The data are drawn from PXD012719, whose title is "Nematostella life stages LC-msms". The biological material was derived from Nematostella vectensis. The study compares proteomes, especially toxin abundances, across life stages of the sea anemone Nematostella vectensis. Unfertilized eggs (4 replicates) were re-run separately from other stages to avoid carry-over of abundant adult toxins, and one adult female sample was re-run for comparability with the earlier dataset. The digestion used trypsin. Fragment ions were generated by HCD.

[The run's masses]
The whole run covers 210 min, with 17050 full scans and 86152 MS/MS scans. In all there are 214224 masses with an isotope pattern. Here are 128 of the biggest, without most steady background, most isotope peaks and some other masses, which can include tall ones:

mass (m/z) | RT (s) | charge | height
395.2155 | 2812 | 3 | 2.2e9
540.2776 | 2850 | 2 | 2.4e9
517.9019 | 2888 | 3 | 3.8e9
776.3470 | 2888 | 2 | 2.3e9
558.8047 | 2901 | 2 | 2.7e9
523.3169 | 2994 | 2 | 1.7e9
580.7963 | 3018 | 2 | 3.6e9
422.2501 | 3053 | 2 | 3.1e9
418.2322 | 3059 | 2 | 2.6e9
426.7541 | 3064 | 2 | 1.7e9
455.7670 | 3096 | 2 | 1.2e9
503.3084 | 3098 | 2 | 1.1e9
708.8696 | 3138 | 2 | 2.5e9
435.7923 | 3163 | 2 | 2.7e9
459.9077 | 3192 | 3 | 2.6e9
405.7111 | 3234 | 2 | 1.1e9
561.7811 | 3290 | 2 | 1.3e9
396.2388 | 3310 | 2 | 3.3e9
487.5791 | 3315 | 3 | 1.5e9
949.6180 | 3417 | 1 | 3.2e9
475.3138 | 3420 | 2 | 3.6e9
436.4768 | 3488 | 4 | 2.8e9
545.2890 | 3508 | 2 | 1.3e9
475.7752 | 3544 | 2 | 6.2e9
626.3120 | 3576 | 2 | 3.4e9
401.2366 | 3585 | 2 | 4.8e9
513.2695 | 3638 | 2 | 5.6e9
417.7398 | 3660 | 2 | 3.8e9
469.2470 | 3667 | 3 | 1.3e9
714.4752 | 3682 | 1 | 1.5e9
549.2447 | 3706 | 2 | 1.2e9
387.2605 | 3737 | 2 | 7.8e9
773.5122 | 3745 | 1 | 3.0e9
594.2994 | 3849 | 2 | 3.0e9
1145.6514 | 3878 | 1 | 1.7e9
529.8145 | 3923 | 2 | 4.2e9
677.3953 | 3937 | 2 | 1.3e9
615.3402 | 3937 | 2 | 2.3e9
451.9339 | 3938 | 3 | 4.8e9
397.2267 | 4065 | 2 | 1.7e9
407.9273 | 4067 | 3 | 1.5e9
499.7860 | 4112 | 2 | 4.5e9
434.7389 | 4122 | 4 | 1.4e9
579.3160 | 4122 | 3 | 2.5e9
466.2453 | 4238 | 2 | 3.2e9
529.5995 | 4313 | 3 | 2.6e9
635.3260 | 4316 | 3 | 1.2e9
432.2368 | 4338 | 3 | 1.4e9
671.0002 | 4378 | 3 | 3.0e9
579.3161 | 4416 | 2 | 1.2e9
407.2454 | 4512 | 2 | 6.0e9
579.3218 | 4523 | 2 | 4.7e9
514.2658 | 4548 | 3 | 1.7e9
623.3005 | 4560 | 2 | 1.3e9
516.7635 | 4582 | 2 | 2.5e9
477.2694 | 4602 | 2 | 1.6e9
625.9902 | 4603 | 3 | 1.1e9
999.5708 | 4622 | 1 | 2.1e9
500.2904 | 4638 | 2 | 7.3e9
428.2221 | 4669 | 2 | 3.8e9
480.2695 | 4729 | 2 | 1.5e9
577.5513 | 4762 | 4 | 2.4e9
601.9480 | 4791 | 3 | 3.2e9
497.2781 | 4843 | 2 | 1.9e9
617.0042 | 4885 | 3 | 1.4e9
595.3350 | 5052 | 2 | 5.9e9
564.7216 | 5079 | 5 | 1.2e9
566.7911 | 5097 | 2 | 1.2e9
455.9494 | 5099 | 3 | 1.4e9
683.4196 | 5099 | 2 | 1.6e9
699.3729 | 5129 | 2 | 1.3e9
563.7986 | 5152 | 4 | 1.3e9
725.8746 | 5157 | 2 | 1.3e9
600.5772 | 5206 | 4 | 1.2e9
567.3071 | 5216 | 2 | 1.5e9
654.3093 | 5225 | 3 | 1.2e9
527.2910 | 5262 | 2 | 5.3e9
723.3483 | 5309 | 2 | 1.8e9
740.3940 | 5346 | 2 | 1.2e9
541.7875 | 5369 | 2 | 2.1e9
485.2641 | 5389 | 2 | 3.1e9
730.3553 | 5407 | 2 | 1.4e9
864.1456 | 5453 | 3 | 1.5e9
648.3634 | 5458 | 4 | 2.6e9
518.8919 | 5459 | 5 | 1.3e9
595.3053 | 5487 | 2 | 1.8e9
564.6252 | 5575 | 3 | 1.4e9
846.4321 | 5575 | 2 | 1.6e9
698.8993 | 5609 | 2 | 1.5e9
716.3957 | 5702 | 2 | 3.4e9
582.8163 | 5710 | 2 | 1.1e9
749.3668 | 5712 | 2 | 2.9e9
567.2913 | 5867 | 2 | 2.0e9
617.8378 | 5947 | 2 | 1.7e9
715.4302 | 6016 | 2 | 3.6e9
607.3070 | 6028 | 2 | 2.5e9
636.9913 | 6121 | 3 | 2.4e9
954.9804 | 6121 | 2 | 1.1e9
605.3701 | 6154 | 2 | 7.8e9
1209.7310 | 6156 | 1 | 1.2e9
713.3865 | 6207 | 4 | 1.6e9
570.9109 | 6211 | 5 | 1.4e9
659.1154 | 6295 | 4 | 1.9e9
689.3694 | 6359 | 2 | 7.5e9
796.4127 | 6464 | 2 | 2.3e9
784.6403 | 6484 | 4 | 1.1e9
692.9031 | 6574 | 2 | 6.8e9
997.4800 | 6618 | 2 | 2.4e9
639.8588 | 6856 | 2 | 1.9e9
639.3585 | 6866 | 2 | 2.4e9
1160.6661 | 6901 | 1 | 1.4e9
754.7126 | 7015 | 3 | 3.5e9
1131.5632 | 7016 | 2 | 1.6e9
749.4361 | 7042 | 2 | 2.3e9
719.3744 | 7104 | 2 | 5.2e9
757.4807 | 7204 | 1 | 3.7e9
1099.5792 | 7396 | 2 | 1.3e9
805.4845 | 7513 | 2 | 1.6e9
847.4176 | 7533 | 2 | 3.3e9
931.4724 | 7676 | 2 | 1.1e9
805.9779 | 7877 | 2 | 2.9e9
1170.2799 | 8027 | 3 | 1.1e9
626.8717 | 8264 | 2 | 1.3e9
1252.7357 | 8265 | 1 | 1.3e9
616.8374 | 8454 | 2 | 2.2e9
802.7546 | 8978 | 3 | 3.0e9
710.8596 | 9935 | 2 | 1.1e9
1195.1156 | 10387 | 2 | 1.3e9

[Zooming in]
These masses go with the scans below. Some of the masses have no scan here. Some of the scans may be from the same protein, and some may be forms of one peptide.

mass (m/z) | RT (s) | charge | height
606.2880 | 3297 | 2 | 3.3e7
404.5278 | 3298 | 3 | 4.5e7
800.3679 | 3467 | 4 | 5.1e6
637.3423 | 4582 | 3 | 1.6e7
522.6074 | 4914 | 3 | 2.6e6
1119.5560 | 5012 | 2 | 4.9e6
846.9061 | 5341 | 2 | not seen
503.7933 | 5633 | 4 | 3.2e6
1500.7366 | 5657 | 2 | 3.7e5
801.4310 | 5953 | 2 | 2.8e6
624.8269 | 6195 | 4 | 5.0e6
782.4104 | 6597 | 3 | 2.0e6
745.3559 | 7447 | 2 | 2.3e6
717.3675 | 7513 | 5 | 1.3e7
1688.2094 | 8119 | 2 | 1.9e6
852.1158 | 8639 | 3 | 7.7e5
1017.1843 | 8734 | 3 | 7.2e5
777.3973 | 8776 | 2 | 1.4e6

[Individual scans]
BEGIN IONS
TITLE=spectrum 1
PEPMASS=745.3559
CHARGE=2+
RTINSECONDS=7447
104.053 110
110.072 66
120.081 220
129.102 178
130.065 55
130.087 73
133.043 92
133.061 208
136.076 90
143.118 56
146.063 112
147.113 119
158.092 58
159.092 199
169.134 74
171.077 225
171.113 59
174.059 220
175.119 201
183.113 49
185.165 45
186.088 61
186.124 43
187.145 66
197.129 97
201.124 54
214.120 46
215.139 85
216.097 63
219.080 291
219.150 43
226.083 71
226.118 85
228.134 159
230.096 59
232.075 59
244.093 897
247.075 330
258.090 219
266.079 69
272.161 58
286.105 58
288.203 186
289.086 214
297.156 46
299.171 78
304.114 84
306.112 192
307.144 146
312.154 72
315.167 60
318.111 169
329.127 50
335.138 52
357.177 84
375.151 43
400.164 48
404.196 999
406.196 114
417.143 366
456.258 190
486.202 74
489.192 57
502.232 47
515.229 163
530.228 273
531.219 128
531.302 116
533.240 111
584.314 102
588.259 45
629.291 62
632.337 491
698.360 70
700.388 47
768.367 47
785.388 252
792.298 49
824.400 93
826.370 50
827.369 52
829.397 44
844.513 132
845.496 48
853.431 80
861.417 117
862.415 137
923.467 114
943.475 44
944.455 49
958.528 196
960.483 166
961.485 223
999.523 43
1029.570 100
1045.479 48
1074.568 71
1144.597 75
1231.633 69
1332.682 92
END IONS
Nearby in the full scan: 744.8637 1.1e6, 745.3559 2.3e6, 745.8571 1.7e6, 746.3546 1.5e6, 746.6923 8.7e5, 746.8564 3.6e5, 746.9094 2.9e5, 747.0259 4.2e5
Leading candidate: (ac)-MDQIVNTLEPC(cam)K - almost certain
Matched peaks:
- 104.05: immonium M
- 129.10: y1-H2O
- 130.09: y1-NH3
- 133.04: immonium C(cam)
- 146.06: a1
- 147.11: y1
- 174.06: b1
- 289.09: b2
- 297.16: VNT-H2O internal
- 307.14: y2
- 315.17: VNT internal
- 357.18: DQI internal
- 404.20: y3
- 417.14: b3
- 502.23: a4
- 515.23: y4-H2O
- 530.23: b4
- 533.24: y4
- 629.29: b5
- 826.37: b7-H2O
- 827.37: b7-H2O M+1
- 861.42: y7
- 960.48: y8

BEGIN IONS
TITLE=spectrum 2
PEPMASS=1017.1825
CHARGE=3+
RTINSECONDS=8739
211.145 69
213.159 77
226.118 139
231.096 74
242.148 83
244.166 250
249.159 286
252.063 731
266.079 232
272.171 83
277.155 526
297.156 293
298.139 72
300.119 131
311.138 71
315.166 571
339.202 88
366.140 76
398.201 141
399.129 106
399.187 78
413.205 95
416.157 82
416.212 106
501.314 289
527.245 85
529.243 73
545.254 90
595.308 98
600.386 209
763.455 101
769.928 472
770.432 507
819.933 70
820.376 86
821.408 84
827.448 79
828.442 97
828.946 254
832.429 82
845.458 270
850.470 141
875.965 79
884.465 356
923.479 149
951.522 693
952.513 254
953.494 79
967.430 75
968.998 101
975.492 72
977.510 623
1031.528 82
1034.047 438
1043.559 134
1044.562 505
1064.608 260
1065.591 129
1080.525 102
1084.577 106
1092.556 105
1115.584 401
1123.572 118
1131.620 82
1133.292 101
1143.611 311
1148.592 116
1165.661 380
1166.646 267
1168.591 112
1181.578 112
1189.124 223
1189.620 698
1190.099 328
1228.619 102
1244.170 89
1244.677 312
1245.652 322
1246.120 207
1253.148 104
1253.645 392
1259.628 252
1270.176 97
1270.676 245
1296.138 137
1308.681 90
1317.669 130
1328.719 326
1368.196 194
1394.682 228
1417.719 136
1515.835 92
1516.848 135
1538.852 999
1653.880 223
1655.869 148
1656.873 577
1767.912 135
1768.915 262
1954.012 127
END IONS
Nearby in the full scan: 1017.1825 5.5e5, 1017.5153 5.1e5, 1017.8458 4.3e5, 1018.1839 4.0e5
Leading candidate: NSLTEQFYLWNDPIYTITSYVTRPK - almost certain
Matched peaks:
- 211.15: PI internal
- 231.10: TE internal
- 244.17: y2
- 249.16: YL-CO internal
- 277.16: YL internal
- 297.16: b3-H2O
- 298.14: b3-NH3
- 311.14: FY internal
- 315.17: b3
- 398.20: b4-H2O
- 399.19: b4-NH3
- 416.16: WND internal
- 416.21: b4
- 501.31: y4
- 527.25: b5-H2O
- 529.24: LWND internal
- 545.25: b5
- 600.39: y5
- 763.46: y6
- 769.93: y13++
- 770.43: y13++ M+1
- 820.38: b7
- 827.45: y14++
- 850.47: y7
- 875.97: y15-NH3++
- 884.47: y15++
- 951.52: y8
- 969.00: y16-NH3++
- 977.51: y16++
- 1034.05: y17++
- 1064.61: y9
- 1115.58: y18++
- 1165.66: y10
- 1189.12: y19++
- 1253.15: y20++
- 1308.68: y21-H2O++
- 1317.67: y21++
- 1328.72: y11
- 1368.20: y22++
- 1394.68: b23-H2O++
- 1538.85: y13
- 1653.88: y14
- 1767.91: y15
- 1768.92: y15 M+1
- 1954.01: y16

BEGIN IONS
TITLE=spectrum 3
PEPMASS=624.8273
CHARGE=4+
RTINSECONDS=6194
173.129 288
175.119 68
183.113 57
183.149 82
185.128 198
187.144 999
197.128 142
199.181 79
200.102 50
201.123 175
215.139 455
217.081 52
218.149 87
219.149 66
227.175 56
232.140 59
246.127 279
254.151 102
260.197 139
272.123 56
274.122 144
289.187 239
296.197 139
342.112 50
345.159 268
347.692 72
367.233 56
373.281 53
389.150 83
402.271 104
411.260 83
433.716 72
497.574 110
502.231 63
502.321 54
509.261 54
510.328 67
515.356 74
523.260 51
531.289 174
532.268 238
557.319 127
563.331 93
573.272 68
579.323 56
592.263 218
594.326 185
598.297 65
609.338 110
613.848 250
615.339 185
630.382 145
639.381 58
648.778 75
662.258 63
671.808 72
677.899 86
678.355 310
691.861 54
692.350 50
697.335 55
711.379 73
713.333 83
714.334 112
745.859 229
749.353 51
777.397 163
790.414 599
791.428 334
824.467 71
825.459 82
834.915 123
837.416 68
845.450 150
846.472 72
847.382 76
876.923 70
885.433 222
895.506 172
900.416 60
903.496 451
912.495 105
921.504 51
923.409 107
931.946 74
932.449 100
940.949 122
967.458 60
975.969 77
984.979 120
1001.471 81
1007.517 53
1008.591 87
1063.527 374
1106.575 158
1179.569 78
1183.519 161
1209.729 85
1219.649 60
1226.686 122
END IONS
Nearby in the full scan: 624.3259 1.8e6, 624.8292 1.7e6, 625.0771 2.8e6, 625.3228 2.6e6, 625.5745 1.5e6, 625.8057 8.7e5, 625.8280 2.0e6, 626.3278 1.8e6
Leading candidate: TLITVAQTDGNYLGHSWHEILK - almost certain
Matched peaks:
- 187.14: y3++
- 197.13: b2-H2O
- 215.14: b2
- 260.20: y2
- 373.28: y3
- 411.26: b4-H2O
- 502.32: y4
- 510.33: b5-H2O
- 639.38: y5
- 691.86: y11++
- 777.40: y13++
- 825.46: y6
- 834.92: y14++
- 876.92: y15-NH3++
- 885.43: y15++
- 912.50: y7
- 940.95: y16-NH3++
- 975.97: y17-H2O++
- 984.98: y17++
- 1106.58: y9
- 1219.65: y10

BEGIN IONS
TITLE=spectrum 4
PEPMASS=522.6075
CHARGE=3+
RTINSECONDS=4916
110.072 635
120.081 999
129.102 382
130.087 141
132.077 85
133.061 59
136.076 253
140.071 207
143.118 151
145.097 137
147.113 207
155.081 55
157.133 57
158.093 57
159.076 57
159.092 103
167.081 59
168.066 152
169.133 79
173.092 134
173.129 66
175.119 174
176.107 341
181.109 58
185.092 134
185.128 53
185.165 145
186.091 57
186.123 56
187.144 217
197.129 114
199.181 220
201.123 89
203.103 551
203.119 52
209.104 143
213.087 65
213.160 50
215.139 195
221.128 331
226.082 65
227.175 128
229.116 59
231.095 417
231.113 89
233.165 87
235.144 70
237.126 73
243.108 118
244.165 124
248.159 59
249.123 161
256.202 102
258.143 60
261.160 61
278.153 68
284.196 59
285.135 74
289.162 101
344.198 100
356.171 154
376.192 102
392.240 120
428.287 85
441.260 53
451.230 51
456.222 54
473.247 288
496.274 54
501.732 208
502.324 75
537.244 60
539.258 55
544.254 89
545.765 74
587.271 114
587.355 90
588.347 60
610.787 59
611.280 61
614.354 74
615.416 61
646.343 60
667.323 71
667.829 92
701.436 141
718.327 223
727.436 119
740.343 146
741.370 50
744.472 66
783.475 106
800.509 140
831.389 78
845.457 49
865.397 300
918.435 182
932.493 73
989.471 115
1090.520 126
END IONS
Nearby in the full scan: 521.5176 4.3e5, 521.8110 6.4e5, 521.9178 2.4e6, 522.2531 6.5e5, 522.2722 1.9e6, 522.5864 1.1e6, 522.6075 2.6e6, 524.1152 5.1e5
Leading candidate: FTLLTASSSLHEMK via the M+1 peak - almost certain
Matched peaks:
- 110.07: immonium H
- 120.08: immonium F
- 129.10: y1-H2O
- 130.09: y1-NH3
- 147.11: y1
- 221.13: a2
- 231.11: b2-H2O
- 249.12: b2
- 278.15: y2
- 344.20: b3-H2O
- 473.25: y13+++
- 537.24: y10-NH3++
- 544.25: y4
- 545.77: y10++
- 918.44: y8
- 989.47: y9
- 1090.52: y10

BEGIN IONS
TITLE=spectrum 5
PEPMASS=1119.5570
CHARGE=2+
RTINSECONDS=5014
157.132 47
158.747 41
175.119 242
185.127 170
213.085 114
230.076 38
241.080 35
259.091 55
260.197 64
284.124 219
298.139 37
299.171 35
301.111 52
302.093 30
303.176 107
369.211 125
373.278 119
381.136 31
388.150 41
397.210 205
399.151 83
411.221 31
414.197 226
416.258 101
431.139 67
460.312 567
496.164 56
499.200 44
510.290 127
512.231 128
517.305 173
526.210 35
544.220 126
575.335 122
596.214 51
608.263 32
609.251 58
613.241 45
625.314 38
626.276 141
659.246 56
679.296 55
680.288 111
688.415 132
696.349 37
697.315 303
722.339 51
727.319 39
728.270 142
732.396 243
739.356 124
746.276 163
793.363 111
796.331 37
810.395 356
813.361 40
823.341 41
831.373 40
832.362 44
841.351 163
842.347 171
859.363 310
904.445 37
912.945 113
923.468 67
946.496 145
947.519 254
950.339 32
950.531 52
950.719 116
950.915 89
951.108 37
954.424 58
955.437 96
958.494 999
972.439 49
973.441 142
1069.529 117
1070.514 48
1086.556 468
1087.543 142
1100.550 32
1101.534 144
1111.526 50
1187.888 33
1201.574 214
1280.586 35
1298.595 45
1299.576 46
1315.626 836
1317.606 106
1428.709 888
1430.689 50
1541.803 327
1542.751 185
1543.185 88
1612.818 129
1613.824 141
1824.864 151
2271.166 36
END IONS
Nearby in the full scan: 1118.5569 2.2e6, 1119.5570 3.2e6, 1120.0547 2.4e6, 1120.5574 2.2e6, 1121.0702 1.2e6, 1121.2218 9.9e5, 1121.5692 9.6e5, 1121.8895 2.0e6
Leading candidate: LANDPDAIINDQPESQTLQR - almost certain
Matched peaks:
- 157.13: a2
- 175.12: y1
- 185.13: b2
- 213.09: DP internal
- 230.08: ND internal
- 284.12: PDA internal
- 299.17: b3
- 301.11: AND internal
- 303.18: y2
- 399.15: DPDA internal
- 414.20: b4
- 416.26: y3
- 510.29: PDAII internal
- 517.31: y4
- 608.26: b6-H2O
- 609.25: b6-NH3
- 626.28: b6
- 679.30: b7-H2O
- 680.29: b7-NH3
- 697.32: b7
- 732.40: y6
- 793.36: b8-NH3
- 810.40: b8
- 904.45: y16-NH3++
- 912.95: y16++
- 923.47: b9
- 958.49: y8
- 1069.53: y9-NH3
- 1086.56: y9
- 1201.57: y10
- 1280.59: b12
- 1298.60: y11-NH3
- 1315.63: y11
- 1428.71: y12
- 1541.80: y13
- 1612.82: y14
- 1613.82: y14 M+1

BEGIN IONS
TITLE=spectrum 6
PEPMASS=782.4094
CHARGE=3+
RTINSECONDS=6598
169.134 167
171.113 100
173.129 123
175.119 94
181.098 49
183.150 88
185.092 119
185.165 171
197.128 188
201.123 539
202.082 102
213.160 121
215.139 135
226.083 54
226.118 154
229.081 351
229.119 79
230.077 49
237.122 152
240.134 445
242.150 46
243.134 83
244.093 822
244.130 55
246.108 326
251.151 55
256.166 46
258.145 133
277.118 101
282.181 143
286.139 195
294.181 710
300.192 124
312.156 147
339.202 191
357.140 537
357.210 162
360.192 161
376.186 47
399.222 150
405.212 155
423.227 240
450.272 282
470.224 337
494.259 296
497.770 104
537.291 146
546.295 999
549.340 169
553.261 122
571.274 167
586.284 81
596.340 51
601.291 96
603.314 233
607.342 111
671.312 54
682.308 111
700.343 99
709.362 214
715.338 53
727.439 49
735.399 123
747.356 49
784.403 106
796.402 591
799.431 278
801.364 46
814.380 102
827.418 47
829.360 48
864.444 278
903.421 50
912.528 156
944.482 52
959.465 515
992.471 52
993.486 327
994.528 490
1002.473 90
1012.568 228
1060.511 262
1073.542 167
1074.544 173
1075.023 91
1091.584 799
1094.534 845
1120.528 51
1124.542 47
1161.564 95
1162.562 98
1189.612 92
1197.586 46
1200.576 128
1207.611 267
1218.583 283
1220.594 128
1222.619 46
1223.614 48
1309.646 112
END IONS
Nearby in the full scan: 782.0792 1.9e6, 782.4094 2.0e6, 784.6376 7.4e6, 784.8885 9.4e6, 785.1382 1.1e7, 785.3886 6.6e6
Leading candidate: EKVGTVIGIDLGTTYSC(cam)VGVFK via the M+2 peak - highly likely
Matched peaks:
- 197.13: y3++
- 240.13: b2-H2O
- 256.17: VGV internal
- 258.15: b2
- 286.14: GID internal
- 294.18: y2
- 339.20: b3-H2O
- 357.21: b3
- 399.22: IGID internal
- 450.27: y4
- 549.34: y5
- 596.34: b6-H2O
- 715.34: y13-NH3++
- 727.44: b7
- 796.40: y7
- 959.47: y8
- 1012.57: b10
- 1060.51: y9
- 1161.56: y10
- 1162.56: y10 M+1
- 1200.58: y11-H2O
- 1218.58: y11

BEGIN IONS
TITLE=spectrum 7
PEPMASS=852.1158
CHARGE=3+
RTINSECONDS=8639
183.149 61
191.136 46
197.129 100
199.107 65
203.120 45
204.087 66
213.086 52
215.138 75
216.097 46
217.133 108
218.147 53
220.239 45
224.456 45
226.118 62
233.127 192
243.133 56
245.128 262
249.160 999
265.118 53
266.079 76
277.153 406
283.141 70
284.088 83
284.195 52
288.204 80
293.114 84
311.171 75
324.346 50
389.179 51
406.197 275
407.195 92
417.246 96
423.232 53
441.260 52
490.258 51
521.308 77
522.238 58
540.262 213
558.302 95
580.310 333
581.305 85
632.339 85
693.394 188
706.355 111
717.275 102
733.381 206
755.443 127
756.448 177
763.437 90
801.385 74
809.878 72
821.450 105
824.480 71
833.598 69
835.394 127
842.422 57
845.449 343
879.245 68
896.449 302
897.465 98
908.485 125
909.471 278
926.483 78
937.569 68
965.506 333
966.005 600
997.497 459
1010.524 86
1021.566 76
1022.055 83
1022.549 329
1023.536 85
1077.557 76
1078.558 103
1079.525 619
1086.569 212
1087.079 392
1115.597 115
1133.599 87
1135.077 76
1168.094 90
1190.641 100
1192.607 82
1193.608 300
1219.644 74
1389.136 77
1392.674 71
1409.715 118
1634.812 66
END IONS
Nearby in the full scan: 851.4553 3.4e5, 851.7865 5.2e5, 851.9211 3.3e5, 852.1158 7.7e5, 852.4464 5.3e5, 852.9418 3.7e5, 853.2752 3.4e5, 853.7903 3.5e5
Leading candidate: GLLPFVEAEKYLLPFELAC(cam)QSK via the M+2 peak - more likely than not
Matched peaks:
- 284.20: b3
- 522.24: y4
- 540.26: y9++
- 706.36: y6
- 835.39: y7
- 845.45: precursor-H2O+++
- 1077.56: y18-H2O++
- 1079.53: y9
- 1086.57: y18++
- 1087.08: b19-H2O++
- 1135.08: y19++
- 1192.61: y10
- 1193.61: y10 M+1

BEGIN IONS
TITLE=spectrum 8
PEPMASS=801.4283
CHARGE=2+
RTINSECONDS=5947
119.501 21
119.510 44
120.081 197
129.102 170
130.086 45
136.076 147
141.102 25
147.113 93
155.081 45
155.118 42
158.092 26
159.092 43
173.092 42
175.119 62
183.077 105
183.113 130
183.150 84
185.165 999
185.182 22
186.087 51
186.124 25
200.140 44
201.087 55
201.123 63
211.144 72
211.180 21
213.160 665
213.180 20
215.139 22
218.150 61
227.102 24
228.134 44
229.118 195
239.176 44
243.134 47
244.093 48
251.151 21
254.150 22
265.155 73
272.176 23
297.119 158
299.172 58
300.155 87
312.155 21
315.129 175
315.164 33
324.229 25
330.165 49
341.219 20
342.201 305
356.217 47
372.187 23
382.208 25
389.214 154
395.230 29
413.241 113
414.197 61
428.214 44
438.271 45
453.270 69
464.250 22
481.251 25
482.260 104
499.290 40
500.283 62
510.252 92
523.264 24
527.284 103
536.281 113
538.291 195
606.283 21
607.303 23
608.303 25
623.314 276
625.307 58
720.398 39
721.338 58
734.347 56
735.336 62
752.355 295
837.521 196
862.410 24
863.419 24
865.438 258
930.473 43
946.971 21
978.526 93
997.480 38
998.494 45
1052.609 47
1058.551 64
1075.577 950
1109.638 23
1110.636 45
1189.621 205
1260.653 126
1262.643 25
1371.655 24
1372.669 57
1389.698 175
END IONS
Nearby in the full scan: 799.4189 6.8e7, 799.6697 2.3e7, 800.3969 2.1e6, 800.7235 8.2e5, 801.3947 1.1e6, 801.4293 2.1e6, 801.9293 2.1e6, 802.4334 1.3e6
Leading candidate: IVEANPLLESFGNAK - almost certain
Matched peaks:
- 120.08: immonium F
- 129.10: y1-H2O
- 130.09: y1-NH3
- 147.11: y1
- 158.09: AN-CO internal
- 173.09: EA-CO internal
- 183.08: EA-H2O internal
- 183.15: PL-CO internal
- 185.17: a2
- 186.09: AN internal
- 200.14: y2-H2O
- 201.09: EA internal
- 201.12: y2-NH3
- 211.14: PL internal
- 213.16: b2
- 215.14: LE-CO internal
- 218.15: y2
- 229.12: VE internal
- 243.13: LE internal
- 297.12: EAN-H2O internal
- 300.16: VEA internal
- 312.16: LES-H2O internal
- 315.13: EAN internal
- 315.16: y3-NH3
- 324.23: PLL internal
- 330.17: LES internal
- 342.20: b3
- 356.22: LLE internal
- 372.19: y4-NH3
- 389.21: y4
- 395.23: b4-H2O
- 413.24: b4
- 414.20: VEAN internal
- 438.27: NPLL internal
- 453.27: PLLE internal
- 481.25: y9-NH3++
- 499.29: a5
- 510.25: b5-NH3
- 527.28: b5
- 536.28: y5
- 538.29: y10++
- 606.28: y6-NH3
- 607.30: b6-NH3
- 623.31: y6
- 720.40: b7-NH3
- 734.35: y7-H2O
- 735.34: y7-NH3
- 752.36: y7
- 865.44: y8
- 978.53: y9
- 1058.55: y10-NH3
- 1075.58: y10
- 1189.62: y11
- 1260.65: y12
- 1372.67: y13-NH3
- 1389.70: y13

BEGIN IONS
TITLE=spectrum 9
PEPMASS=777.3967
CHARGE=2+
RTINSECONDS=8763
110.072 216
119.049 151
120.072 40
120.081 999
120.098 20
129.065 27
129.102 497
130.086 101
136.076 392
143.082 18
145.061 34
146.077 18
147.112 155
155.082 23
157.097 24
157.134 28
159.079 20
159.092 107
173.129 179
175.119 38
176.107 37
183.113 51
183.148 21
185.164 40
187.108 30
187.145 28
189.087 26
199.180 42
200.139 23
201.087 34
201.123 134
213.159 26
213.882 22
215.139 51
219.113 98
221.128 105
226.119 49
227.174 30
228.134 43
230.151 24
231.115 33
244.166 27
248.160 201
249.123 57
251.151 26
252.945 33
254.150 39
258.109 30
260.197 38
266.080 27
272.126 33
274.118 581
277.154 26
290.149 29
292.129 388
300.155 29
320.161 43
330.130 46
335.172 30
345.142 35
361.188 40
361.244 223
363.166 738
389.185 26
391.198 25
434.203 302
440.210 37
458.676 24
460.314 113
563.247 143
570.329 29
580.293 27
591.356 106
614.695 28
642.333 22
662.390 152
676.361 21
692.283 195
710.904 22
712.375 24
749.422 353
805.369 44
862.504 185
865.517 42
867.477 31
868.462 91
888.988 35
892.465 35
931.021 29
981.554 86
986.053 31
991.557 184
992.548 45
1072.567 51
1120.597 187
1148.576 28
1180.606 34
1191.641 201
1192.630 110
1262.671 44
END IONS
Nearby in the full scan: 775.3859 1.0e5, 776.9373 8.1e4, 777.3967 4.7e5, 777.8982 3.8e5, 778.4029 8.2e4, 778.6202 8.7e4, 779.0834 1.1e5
Leading candidate: (carb)-TFAAEEISAMVLTK - highly likely
Matched peaks:
- 120.08: immonium F
- 129.10: y1-H2O
- 130.09: y1-NH3
- 143.08: AA internal
- 145.06: b1
- 147.11: y1
- 173.13: IS-CO internal
- 183.11: IS-H2O internal
- 185.16: VL-CO internal
- 187.15: LT-CO internal
- 201.09: AE internal
- 201.12: IS internal
- 213.16: VL internal
- 215.14: LT internal
- 219.11: FA internal
- 230.15: y2-H2O
- 231.12: MV internal
- 248.16: y2
- 272.13: AAE internal
- 274.12: b2-H2O
- 290.15: FAA internal
- 292.13: b2
- 330.13: AEE internal
- 335.17: a3
- 361.24: y3
- 363.17: b3
- 389.19: SAMV internal
- 434.20: b4
- 460.31: y4
- 563.25: b5
- 591.36: y5
- 662.39: y6
- 692.28: b6
- 749.42: y7
- 805.37: b7
- 862.50: y8
- 991.56: y9
- 1120.60: y10
- 1191.64: y11
- 1262.67: y12

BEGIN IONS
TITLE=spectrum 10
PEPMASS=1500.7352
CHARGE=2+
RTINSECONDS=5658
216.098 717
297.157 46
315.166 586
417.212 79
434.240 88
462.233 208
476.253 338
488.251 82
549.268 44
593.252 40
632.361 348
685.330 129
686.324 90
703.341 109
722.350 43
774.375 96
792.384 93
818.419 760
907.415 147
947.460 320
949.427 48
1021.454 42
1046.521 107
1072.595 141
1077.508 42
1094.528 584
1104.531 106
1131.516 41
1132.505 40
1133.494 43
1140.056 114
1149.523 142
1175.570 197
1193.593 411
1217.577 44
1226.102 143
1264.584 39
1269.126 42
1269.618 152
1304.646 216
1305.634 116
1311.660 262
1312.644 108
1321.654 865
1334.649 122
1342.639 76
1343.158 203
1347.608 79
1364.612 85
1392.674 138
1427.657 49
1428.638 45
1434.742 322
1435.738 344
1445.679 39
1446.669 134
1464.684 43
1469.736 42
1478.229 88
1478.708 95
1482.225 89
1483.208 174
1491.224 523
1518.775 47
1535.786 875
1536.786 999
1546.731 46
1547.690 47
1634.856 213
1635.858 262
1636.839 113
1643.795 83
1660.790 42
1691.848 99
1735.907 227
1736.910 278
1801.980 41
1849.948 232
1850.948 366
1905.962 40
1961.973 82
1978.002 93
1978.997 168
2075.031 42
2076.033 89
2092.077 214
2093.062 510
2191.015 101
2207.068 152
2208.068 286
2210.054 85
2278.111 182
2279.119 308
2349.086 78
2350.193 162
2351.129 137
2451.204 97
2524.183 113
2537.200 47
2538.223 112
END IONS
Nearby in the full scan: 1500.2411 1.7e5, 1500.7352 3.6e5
Leading candidate: SQVFSTAADNQN(deam)TVTIQVFEGERPMTK via the M+1 peak - more likely than not or SQVFSTAADNQ(deam)NTVTIQVFEGERPMTK via the M+1 peak - less likely
Matched peaks (first sequence):
- 216.10: b2
- 297.16: b3-H2O
- 315.17: b3
- 434.24: a4
- 462.23: b4
- 476.25: y4
- 549.27: b5
- 632.36: y5
- 703.34: b7-H2O
- 774.38: b8-H2O
- 792.38: b8
- 818.42: y7
- 907.42: b9
- 947.46: y8
- 1021.45: b10
- 1077.51: y9-NH3
- 1094.53: y9
- 1104.53: y19++
- 1131.52: b11-H2O
- 1132.51: b11-NH3
- 1140.06: y20++
- 1149.52: b11
- 1175.57: y21++
- 1193.59: y10
- 1217.58: y22-NH3++
- 1226.10: y22++
- 1269.62: y23++
- 1304.65: y11-NH3
- 1321.65: y11
- 1334.65: y24-NH3++
- 1343.16: y24++
- 1347.61: b13-H2O
- 1392.67: y25++
- 1434.74: y12
- 1435.74: y12 M+1
- 1446.67: b14-H2O
- 1464.68: b14
- 1491.22: precursor-H2O++
- 1518.78: y13-NH3
- 1535.79: y13
- 1536.79: y13 M+1
- 1547.69: b15-H2O
- 1634.86: y14
- 1635.86: y14 M+1
- 1660.79: b16-H2O
- 1735.91: y15
- 1736.91: y15 M+1
- 1850.95: y16
- 1961.97: y17-NH3
- 1979.00: y17
- 2075.03: y18-H2O
- 2076.03: y18-NH3
- 2093.06: y18
- 2191.02: y19-NH3
- 2208.07: y19
- 2279.12: y20
- 2451.20: y22
- 2524.18: b23
- 2538.22: y23

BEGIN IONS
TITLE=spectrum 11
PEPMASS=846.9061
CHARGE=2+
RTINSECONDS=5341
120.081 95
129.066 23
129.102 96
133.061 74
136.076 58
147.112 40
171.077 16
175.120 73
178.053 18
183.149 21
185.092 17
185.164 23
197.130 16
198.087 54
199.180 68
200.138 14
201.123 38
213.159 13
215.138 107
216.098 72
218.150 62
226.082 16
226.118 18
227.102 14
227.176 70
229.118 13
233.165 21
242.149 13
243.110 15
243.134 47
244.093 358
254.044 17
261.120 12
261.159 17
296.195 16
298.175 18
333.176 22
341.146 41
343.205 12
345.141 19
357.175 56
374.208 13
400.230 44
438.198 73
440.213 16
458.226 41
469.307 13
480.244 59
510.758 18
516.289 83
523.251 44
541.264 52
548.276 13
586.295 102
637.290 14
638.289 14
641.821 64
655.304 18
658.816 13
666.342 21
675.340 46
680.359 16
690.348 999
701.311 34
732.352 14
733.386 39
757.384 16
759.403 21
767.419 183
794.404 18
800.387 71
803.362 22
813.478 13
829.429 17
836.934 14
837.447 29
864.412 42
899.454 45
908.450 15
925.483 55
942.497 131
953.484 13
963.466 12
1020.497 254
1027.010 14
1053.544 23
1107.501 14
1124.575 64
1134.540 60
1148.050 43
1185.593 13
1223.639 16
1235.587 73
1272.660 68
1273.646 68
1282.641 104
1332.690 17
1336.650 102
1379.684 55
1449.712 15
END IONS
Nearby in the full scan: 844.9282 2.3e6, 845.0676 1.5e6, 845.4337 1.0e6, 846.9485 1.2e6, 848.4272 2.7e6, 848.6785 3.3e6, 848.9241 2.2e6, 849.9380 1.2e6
Leading candidate: N(deam)QLTTNPENTVFDAK - more likely than not or NQ(deam)LTTNPENTVFDAK - less likely
These differ only in where the modification sits.
Matched peaks (first sequence):
- 120.08: immonium F
- 129.10: y1-H2O
- 147.11: y1
- 200.14: y2-H2O
- 201.12: y2-NH3
- 216.10: a2
- 218.15: y2
- 226.08: b2-H2O
- 244.09: b2
- 333.18: y3
- 341.15: NPE internal
- 345.14: ENT internal
- 357.18: b3
- 440.21: b4-H2O
- 458.23: b4
- 480.24: y4
- 510.76: y9++
- 541.26: b5-H2O
- 655.30: b6-H2O
- 680.36: y6
- 794.40: y7
- 1020.50: y9
- 1134.54: y10
- 1235.59: y11
- 1336.65: y12
- 1449.71: y13

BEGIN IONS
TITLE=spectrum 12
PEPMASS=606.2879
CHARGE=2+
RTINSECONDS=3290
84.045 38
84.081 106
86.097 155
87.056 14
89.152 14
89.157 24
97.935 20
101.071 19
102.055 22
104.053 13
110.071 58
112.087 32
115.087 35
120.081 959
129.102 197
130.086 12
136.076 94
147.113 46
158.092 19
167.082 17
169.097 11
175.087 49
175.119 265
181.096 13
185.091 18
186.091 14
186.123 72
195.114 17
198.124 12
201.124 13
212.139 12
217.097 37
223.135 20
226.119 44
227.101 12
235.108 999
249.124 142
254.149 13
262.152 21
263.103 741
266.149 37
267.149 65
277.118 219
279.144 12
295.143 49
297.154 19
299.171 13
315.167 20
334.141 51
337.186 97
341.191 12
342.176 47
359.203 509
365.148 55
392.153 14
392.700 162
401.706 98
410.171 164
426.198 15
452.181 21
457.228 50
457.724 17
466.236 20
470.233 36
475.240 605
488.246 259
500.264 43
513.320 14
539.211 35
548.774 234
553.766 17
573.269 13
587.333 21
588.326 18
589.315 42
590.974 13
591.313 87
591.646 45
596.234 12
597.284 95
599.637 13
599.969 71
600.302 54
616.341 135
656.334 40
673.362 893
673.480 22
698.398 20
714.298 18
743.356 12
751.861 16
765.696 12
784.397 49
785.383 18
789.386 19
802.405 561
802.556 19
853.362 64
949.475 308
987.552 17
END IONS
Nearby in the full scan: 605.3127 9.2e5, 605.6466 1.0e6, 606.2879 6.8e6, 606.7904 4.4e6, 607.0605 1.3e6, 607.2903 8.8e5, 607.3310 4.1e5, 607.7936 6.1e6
Leading candidate: DFFEGKEPSR - almost certain
Matched peaks:
- 84.05: immonium E-H2O
- 84.08: immonium K-NH3
- 102.06: immonium E
- 112.09: immonium R-NH3
- 120.08: immonium F
- 158.09: y1-NH3
- 167.08: PS-H2O internal
- 175.12: y1
- 185.09: PS internal
- 186.12: GK internal
- 227.10: EP internal
- 235.11: a2
- 249.12: FE-CO internal
- 262.15: y2
- 263.10: b2
- 267.15: FF-CO internal
- 277.12: FE internal
- 295.14: FF internal
- 297.15: EGK-H2O internal
- 315.17: EGK internal
- 334.14: FEG internal
- 337.19: y6++
- 341.19: y3-H2O
- 342.18: y3-NH3
- 359.20: y3
- 392.70: y7-H2O++
- 401.71: y7++
- 410.17: b3
- 466.24: y8-H2O++
- 470.23: y4-H2O
- 475.24: y8++
- 488.25: y4
- 539.21: b4
- 548.77: y9++
- 596.23: b5
- 597.28: precursor-H2O++
- 616.34: y5
- 656.33: y6-NH3
- 673.36: y6
- 784.40: y7-H2O
- 785.38: y7-NH3
- 802.41: y7
- 949.48: y8

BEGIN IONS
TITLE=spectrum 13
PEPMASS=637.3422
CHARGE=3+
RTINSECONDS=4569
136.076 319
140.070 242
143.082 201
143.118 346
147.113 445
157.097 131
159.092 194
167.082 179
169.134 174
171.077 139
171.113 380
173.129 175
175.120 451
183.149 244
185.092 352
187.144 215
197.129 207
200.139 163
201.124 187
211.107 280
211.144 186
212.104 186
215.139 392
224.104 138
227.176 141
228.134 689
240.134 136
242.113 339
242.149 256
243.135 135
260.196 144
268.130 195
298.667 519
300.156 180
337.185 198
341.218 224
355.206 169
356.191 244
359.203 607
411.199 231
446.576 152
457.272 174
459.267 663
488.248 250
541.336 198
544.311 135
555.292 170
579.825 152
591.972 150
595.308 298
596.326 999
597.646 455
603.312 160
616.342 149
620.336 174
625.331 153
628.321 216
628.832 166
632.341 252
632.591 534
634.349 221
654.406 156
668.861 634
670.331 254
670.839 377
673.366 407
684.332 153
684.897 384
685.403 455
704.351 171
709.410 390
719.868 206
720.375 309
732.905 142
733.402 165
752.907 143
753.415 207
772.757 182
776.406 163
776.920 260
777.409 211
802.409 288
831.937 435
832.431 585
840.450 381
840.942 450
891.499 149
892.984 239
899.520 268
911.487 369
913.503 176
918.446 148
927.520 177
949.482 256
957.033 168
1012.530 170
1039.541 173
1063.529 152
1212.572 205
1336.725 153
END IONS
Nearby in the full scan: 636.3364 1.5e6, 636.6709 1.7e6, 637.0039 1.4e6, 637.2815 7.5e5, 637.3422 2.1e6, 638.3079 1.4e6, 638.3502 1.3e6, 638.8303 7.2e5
Leading candidate: VQQLVKDFFEGKEPSR via the M+3 peak - almost certain
Matched peaks:
- 175.12: y1
- 200.14: a2
- 211.11: b2-NH3
- 228.13: b2
- 300.16: y5-NH3++
- 337.19: y6++
- 341.22: QLV internal
- 356.19: b3
- 359.20: y3
- 488.25: y4
- 544.31: b9-H2O++
- 603.31: y15+++
- 616.34: y5
- 670.33: y11++
- 670.84: y11++ M+1
- 673.37: y6
- 719.87: y12++
- 720.38: y12++ M+1
- 776.41: y13++
- 802.41: y7
- 831.94: y14-NH3++
- 840.45: y14++
- 949.48: y8

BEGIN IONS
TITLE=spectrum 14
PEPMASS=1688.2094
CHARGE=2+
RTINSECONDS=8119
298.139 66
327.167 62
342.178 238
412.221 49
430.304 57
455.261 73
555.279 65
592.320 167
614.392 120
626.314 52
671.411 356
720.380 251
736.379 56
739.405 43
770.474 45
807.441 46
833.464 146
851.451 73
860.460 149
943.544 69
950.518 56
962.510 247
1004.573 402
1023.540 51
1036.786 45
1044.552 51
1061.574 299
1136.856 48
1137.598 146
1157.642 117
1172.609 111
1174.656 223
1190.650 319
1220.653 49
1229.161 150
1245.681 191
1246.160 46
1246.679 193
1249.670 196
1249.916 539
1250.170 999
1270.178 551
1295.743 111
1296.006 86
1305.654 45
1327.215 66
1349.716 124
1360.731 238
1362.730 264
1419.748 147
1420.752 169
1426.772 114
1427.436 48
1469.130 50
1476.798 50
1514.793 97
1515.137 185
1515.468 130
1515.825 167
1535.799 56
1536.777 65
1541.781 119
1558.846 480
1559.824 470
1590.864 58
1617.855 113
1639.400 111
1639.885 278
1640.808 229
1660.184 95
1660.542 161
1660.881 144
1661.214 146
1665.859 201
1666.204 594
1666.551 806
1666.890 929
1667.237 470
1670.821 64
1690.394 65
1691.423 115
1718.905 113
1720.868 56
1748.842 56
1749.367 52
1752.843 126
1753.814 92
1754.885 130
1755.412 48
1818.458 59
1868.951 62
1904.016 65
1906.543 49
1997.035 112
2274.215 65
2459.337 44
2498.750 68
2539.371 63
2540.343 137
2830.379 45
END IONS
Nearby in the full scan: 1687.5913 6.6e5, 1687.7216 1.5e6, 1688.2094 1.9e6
Leading candidate: no reliable match

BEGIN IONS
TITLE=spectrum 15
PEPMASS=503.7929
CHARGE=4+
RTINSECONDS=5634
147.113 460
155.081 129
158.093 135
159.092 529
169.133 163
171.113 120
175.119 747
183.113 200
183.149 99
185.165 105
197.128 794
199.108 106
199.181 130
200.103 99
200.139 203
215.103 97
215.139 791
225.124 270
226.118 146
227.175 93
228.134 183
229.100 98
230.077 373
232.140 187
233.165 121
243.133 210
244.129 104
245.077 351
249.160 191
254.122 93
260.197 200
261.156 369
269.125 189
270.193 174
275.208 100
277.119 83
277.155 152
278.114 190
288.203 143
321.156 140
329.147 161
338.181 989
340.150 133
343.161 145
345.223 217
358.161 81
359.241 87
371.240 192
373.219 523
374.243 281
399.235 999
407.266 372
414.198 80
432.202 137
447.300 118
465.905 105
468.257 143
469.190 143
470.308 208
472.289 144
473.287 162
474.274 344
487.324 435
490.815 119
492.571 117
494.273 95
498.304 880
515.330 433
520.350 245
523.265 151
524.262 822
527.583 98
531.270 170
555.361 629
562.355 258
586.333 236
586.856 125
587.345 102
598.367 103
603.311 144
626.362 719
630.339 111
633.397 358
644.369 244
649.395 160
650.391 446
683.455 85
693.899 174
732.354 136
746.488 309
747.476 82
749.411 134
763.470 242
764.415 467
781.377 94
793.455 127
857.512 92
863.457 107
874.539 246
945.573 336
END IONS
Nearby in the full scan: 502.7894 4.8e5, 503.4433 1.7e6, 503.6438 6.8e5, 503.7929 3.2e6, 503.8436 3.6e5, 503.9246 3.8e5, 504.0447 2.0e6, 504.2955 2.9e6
Leading candidate: RLEVQVDNLAQLASSLKK - almost certain
Matched peaks:
- 147.11: y1
- 270.19: b2
- 275.21: y2
- 329.15: VDN internal
- 343.16: QVD internal
- 371.24: a3
- 399.24: b3
- 414.20: DNLA internal
- 470.31: a4
- 473.29: y9++
- 498.30: b4
- 562.36: y5
- 586.86: y11++
- 598.37: a5
- 626.36: b5
- 633.40: y6
- 644.37: y12++
- 693.90: y13++
- 746.49: y7
- 749.41: y14-NH3++
- 857.51: y8-NH3
- 863.46: y16-NH3++
- 874.54: y8
- 945.57: y9

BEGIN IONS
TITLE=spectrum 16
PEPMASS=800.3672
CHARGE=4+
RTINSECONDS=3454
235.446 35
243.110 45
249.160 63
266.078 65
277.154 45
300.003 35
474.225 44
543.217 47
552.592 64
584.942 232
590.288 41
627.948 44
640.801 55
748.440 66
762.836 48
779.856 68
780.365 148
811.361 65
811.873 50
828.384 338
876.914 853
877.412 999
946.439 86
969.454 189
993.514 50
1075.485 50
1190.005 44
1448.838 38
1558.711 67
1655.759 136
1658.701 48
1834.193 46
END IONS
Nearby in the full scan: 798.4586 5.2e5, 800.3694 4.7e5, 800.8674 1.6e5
Leading candidate: LYQGQGGQGGEGGAGGAPPPEEEKPTEDKDEL via the M+1 peak - highly likely
Matched peaks:
- 243.11: GQG internal
- 249.16: a2
- 277.15: b2
- 552.59: y14+++
- 584.94: y15+++
- 590.29: b5
- 779.86: y13++
- 780.37: y13++ M+1
- 828.38: y14++
- 876.91: y15++
- 877.41: y15++ M+1
- 946.44: b10
- 969.45: y18++
- 1075.49: b11
- 1558.71: y13
- 1655.76: y14

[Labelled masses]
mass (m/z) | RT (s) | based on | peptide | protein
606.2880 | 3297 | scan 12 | DFFEGKEPSR | Endoplasmic reticulum chaperone BIP (A7SSL5)
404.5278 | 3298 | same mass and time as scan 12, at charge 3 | DFFEGKEPSR | Endoplasmic reticulum chaperone BIP (A7SSL5)
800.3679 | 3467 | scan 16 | LYQGQGGQGGEGGAGGAPPPEEEKPTEDKDEL via the M+1 peak | Endoplasmic reticulum chaperone BIP (A7SSL5)
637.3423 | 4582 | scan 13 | VQQLVKDFFEGKEPSR via the M+3 peak | Endoplasmic reticulum chaperone BIP (A7SSL5)
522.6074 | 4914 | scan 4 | FTLLTASSSLHEMK via the M+1 peak | SEC7 domain-containing protein (A7S350)
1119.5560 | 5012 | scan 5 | LANDPDAIINDQPESQTLQR | Uncharacterized protein (A7SJR5)
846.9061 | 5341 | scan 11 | N(deam)QLTTNPENTVFDAK (site uncertain) | Endoplasmic reticulum chaperone BIP (A7SSL5)
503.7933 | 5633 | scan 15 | RLEVQVDNLAQLASSLKK | Uncharacterized protein (A7SJR5)
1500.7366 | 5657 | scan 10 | SQVFSTAADNQN(deam)TVTIQVFEGERPMTK via the M+1 peak (uncertain) | Endoplasmic reticulum chaperone BIP (A7SSL5)
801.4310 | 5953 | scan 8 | IVEANPLLESFGNAK | Uncharacterized protein (A7SJR5)
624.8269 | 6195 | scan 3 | TLITVAQTDGNYLGHSWHEILK | SEC7 domain-containing protein (A7S350)
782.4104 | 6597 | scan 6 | EKVGTVIGIDLGTTYSC(cam)VGVFK via the M+2 peak | Endoplasmic reticulum chaperone BIP (A7SSL5)
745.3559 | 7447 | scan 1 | (ac)-MDQIVNTLEPC(cam)K | Protein transport protein Sec61 subunit gamma (A7S289)
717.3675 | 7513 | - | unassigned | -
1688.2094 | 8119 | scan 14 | unassigned | -
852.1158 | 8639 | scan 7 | GLLPFVEAEKYLLPFELAC(cam)QSK via the M+2 peak (uncertain) | SEC7 domain-containing protein (A7S350), if the peptide is right
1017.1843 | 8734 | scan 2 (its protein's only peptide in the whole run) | NSLTEQFYLWNDPIYTITSYVTRPK | Methyltransferase type 11 domain-containing protein (A7S2R1) (rests on one peptide)
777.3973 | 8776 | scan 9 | (carb)-TFAAEEISAMVLTK | Endoplasmic reticulum chaperone BIP (A7SSL5)

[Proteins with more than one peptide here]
- Scans 3 and 4: 2 peptides of SEC7 domain-containing protein (NEMVEDRAFT_v1g102625, A7S350). These scans cover residues 986-999 and 1008-1029 of its 1833 residues. Scan 7 may belong here too.
- Scans 5, 8 and 15: 3 peptides of Uncharacterized protein (NEMVEDRAFT_v1g171362, A7SJR5). These scans cover residues 184-198, 825-842 and 996-1015 of its 1227 residues.
- Scans 6, 9, 10, 11, 12, 13 and 16: 7 peptides of Endoplasmic reticulum chaperone BIP (NEMVEDRAFT_v1g216823, A7SSL5). These scans cover residues 30-51, 87-101, 143-156, 375-390, 452-478 and 638-669 of its 669 residues.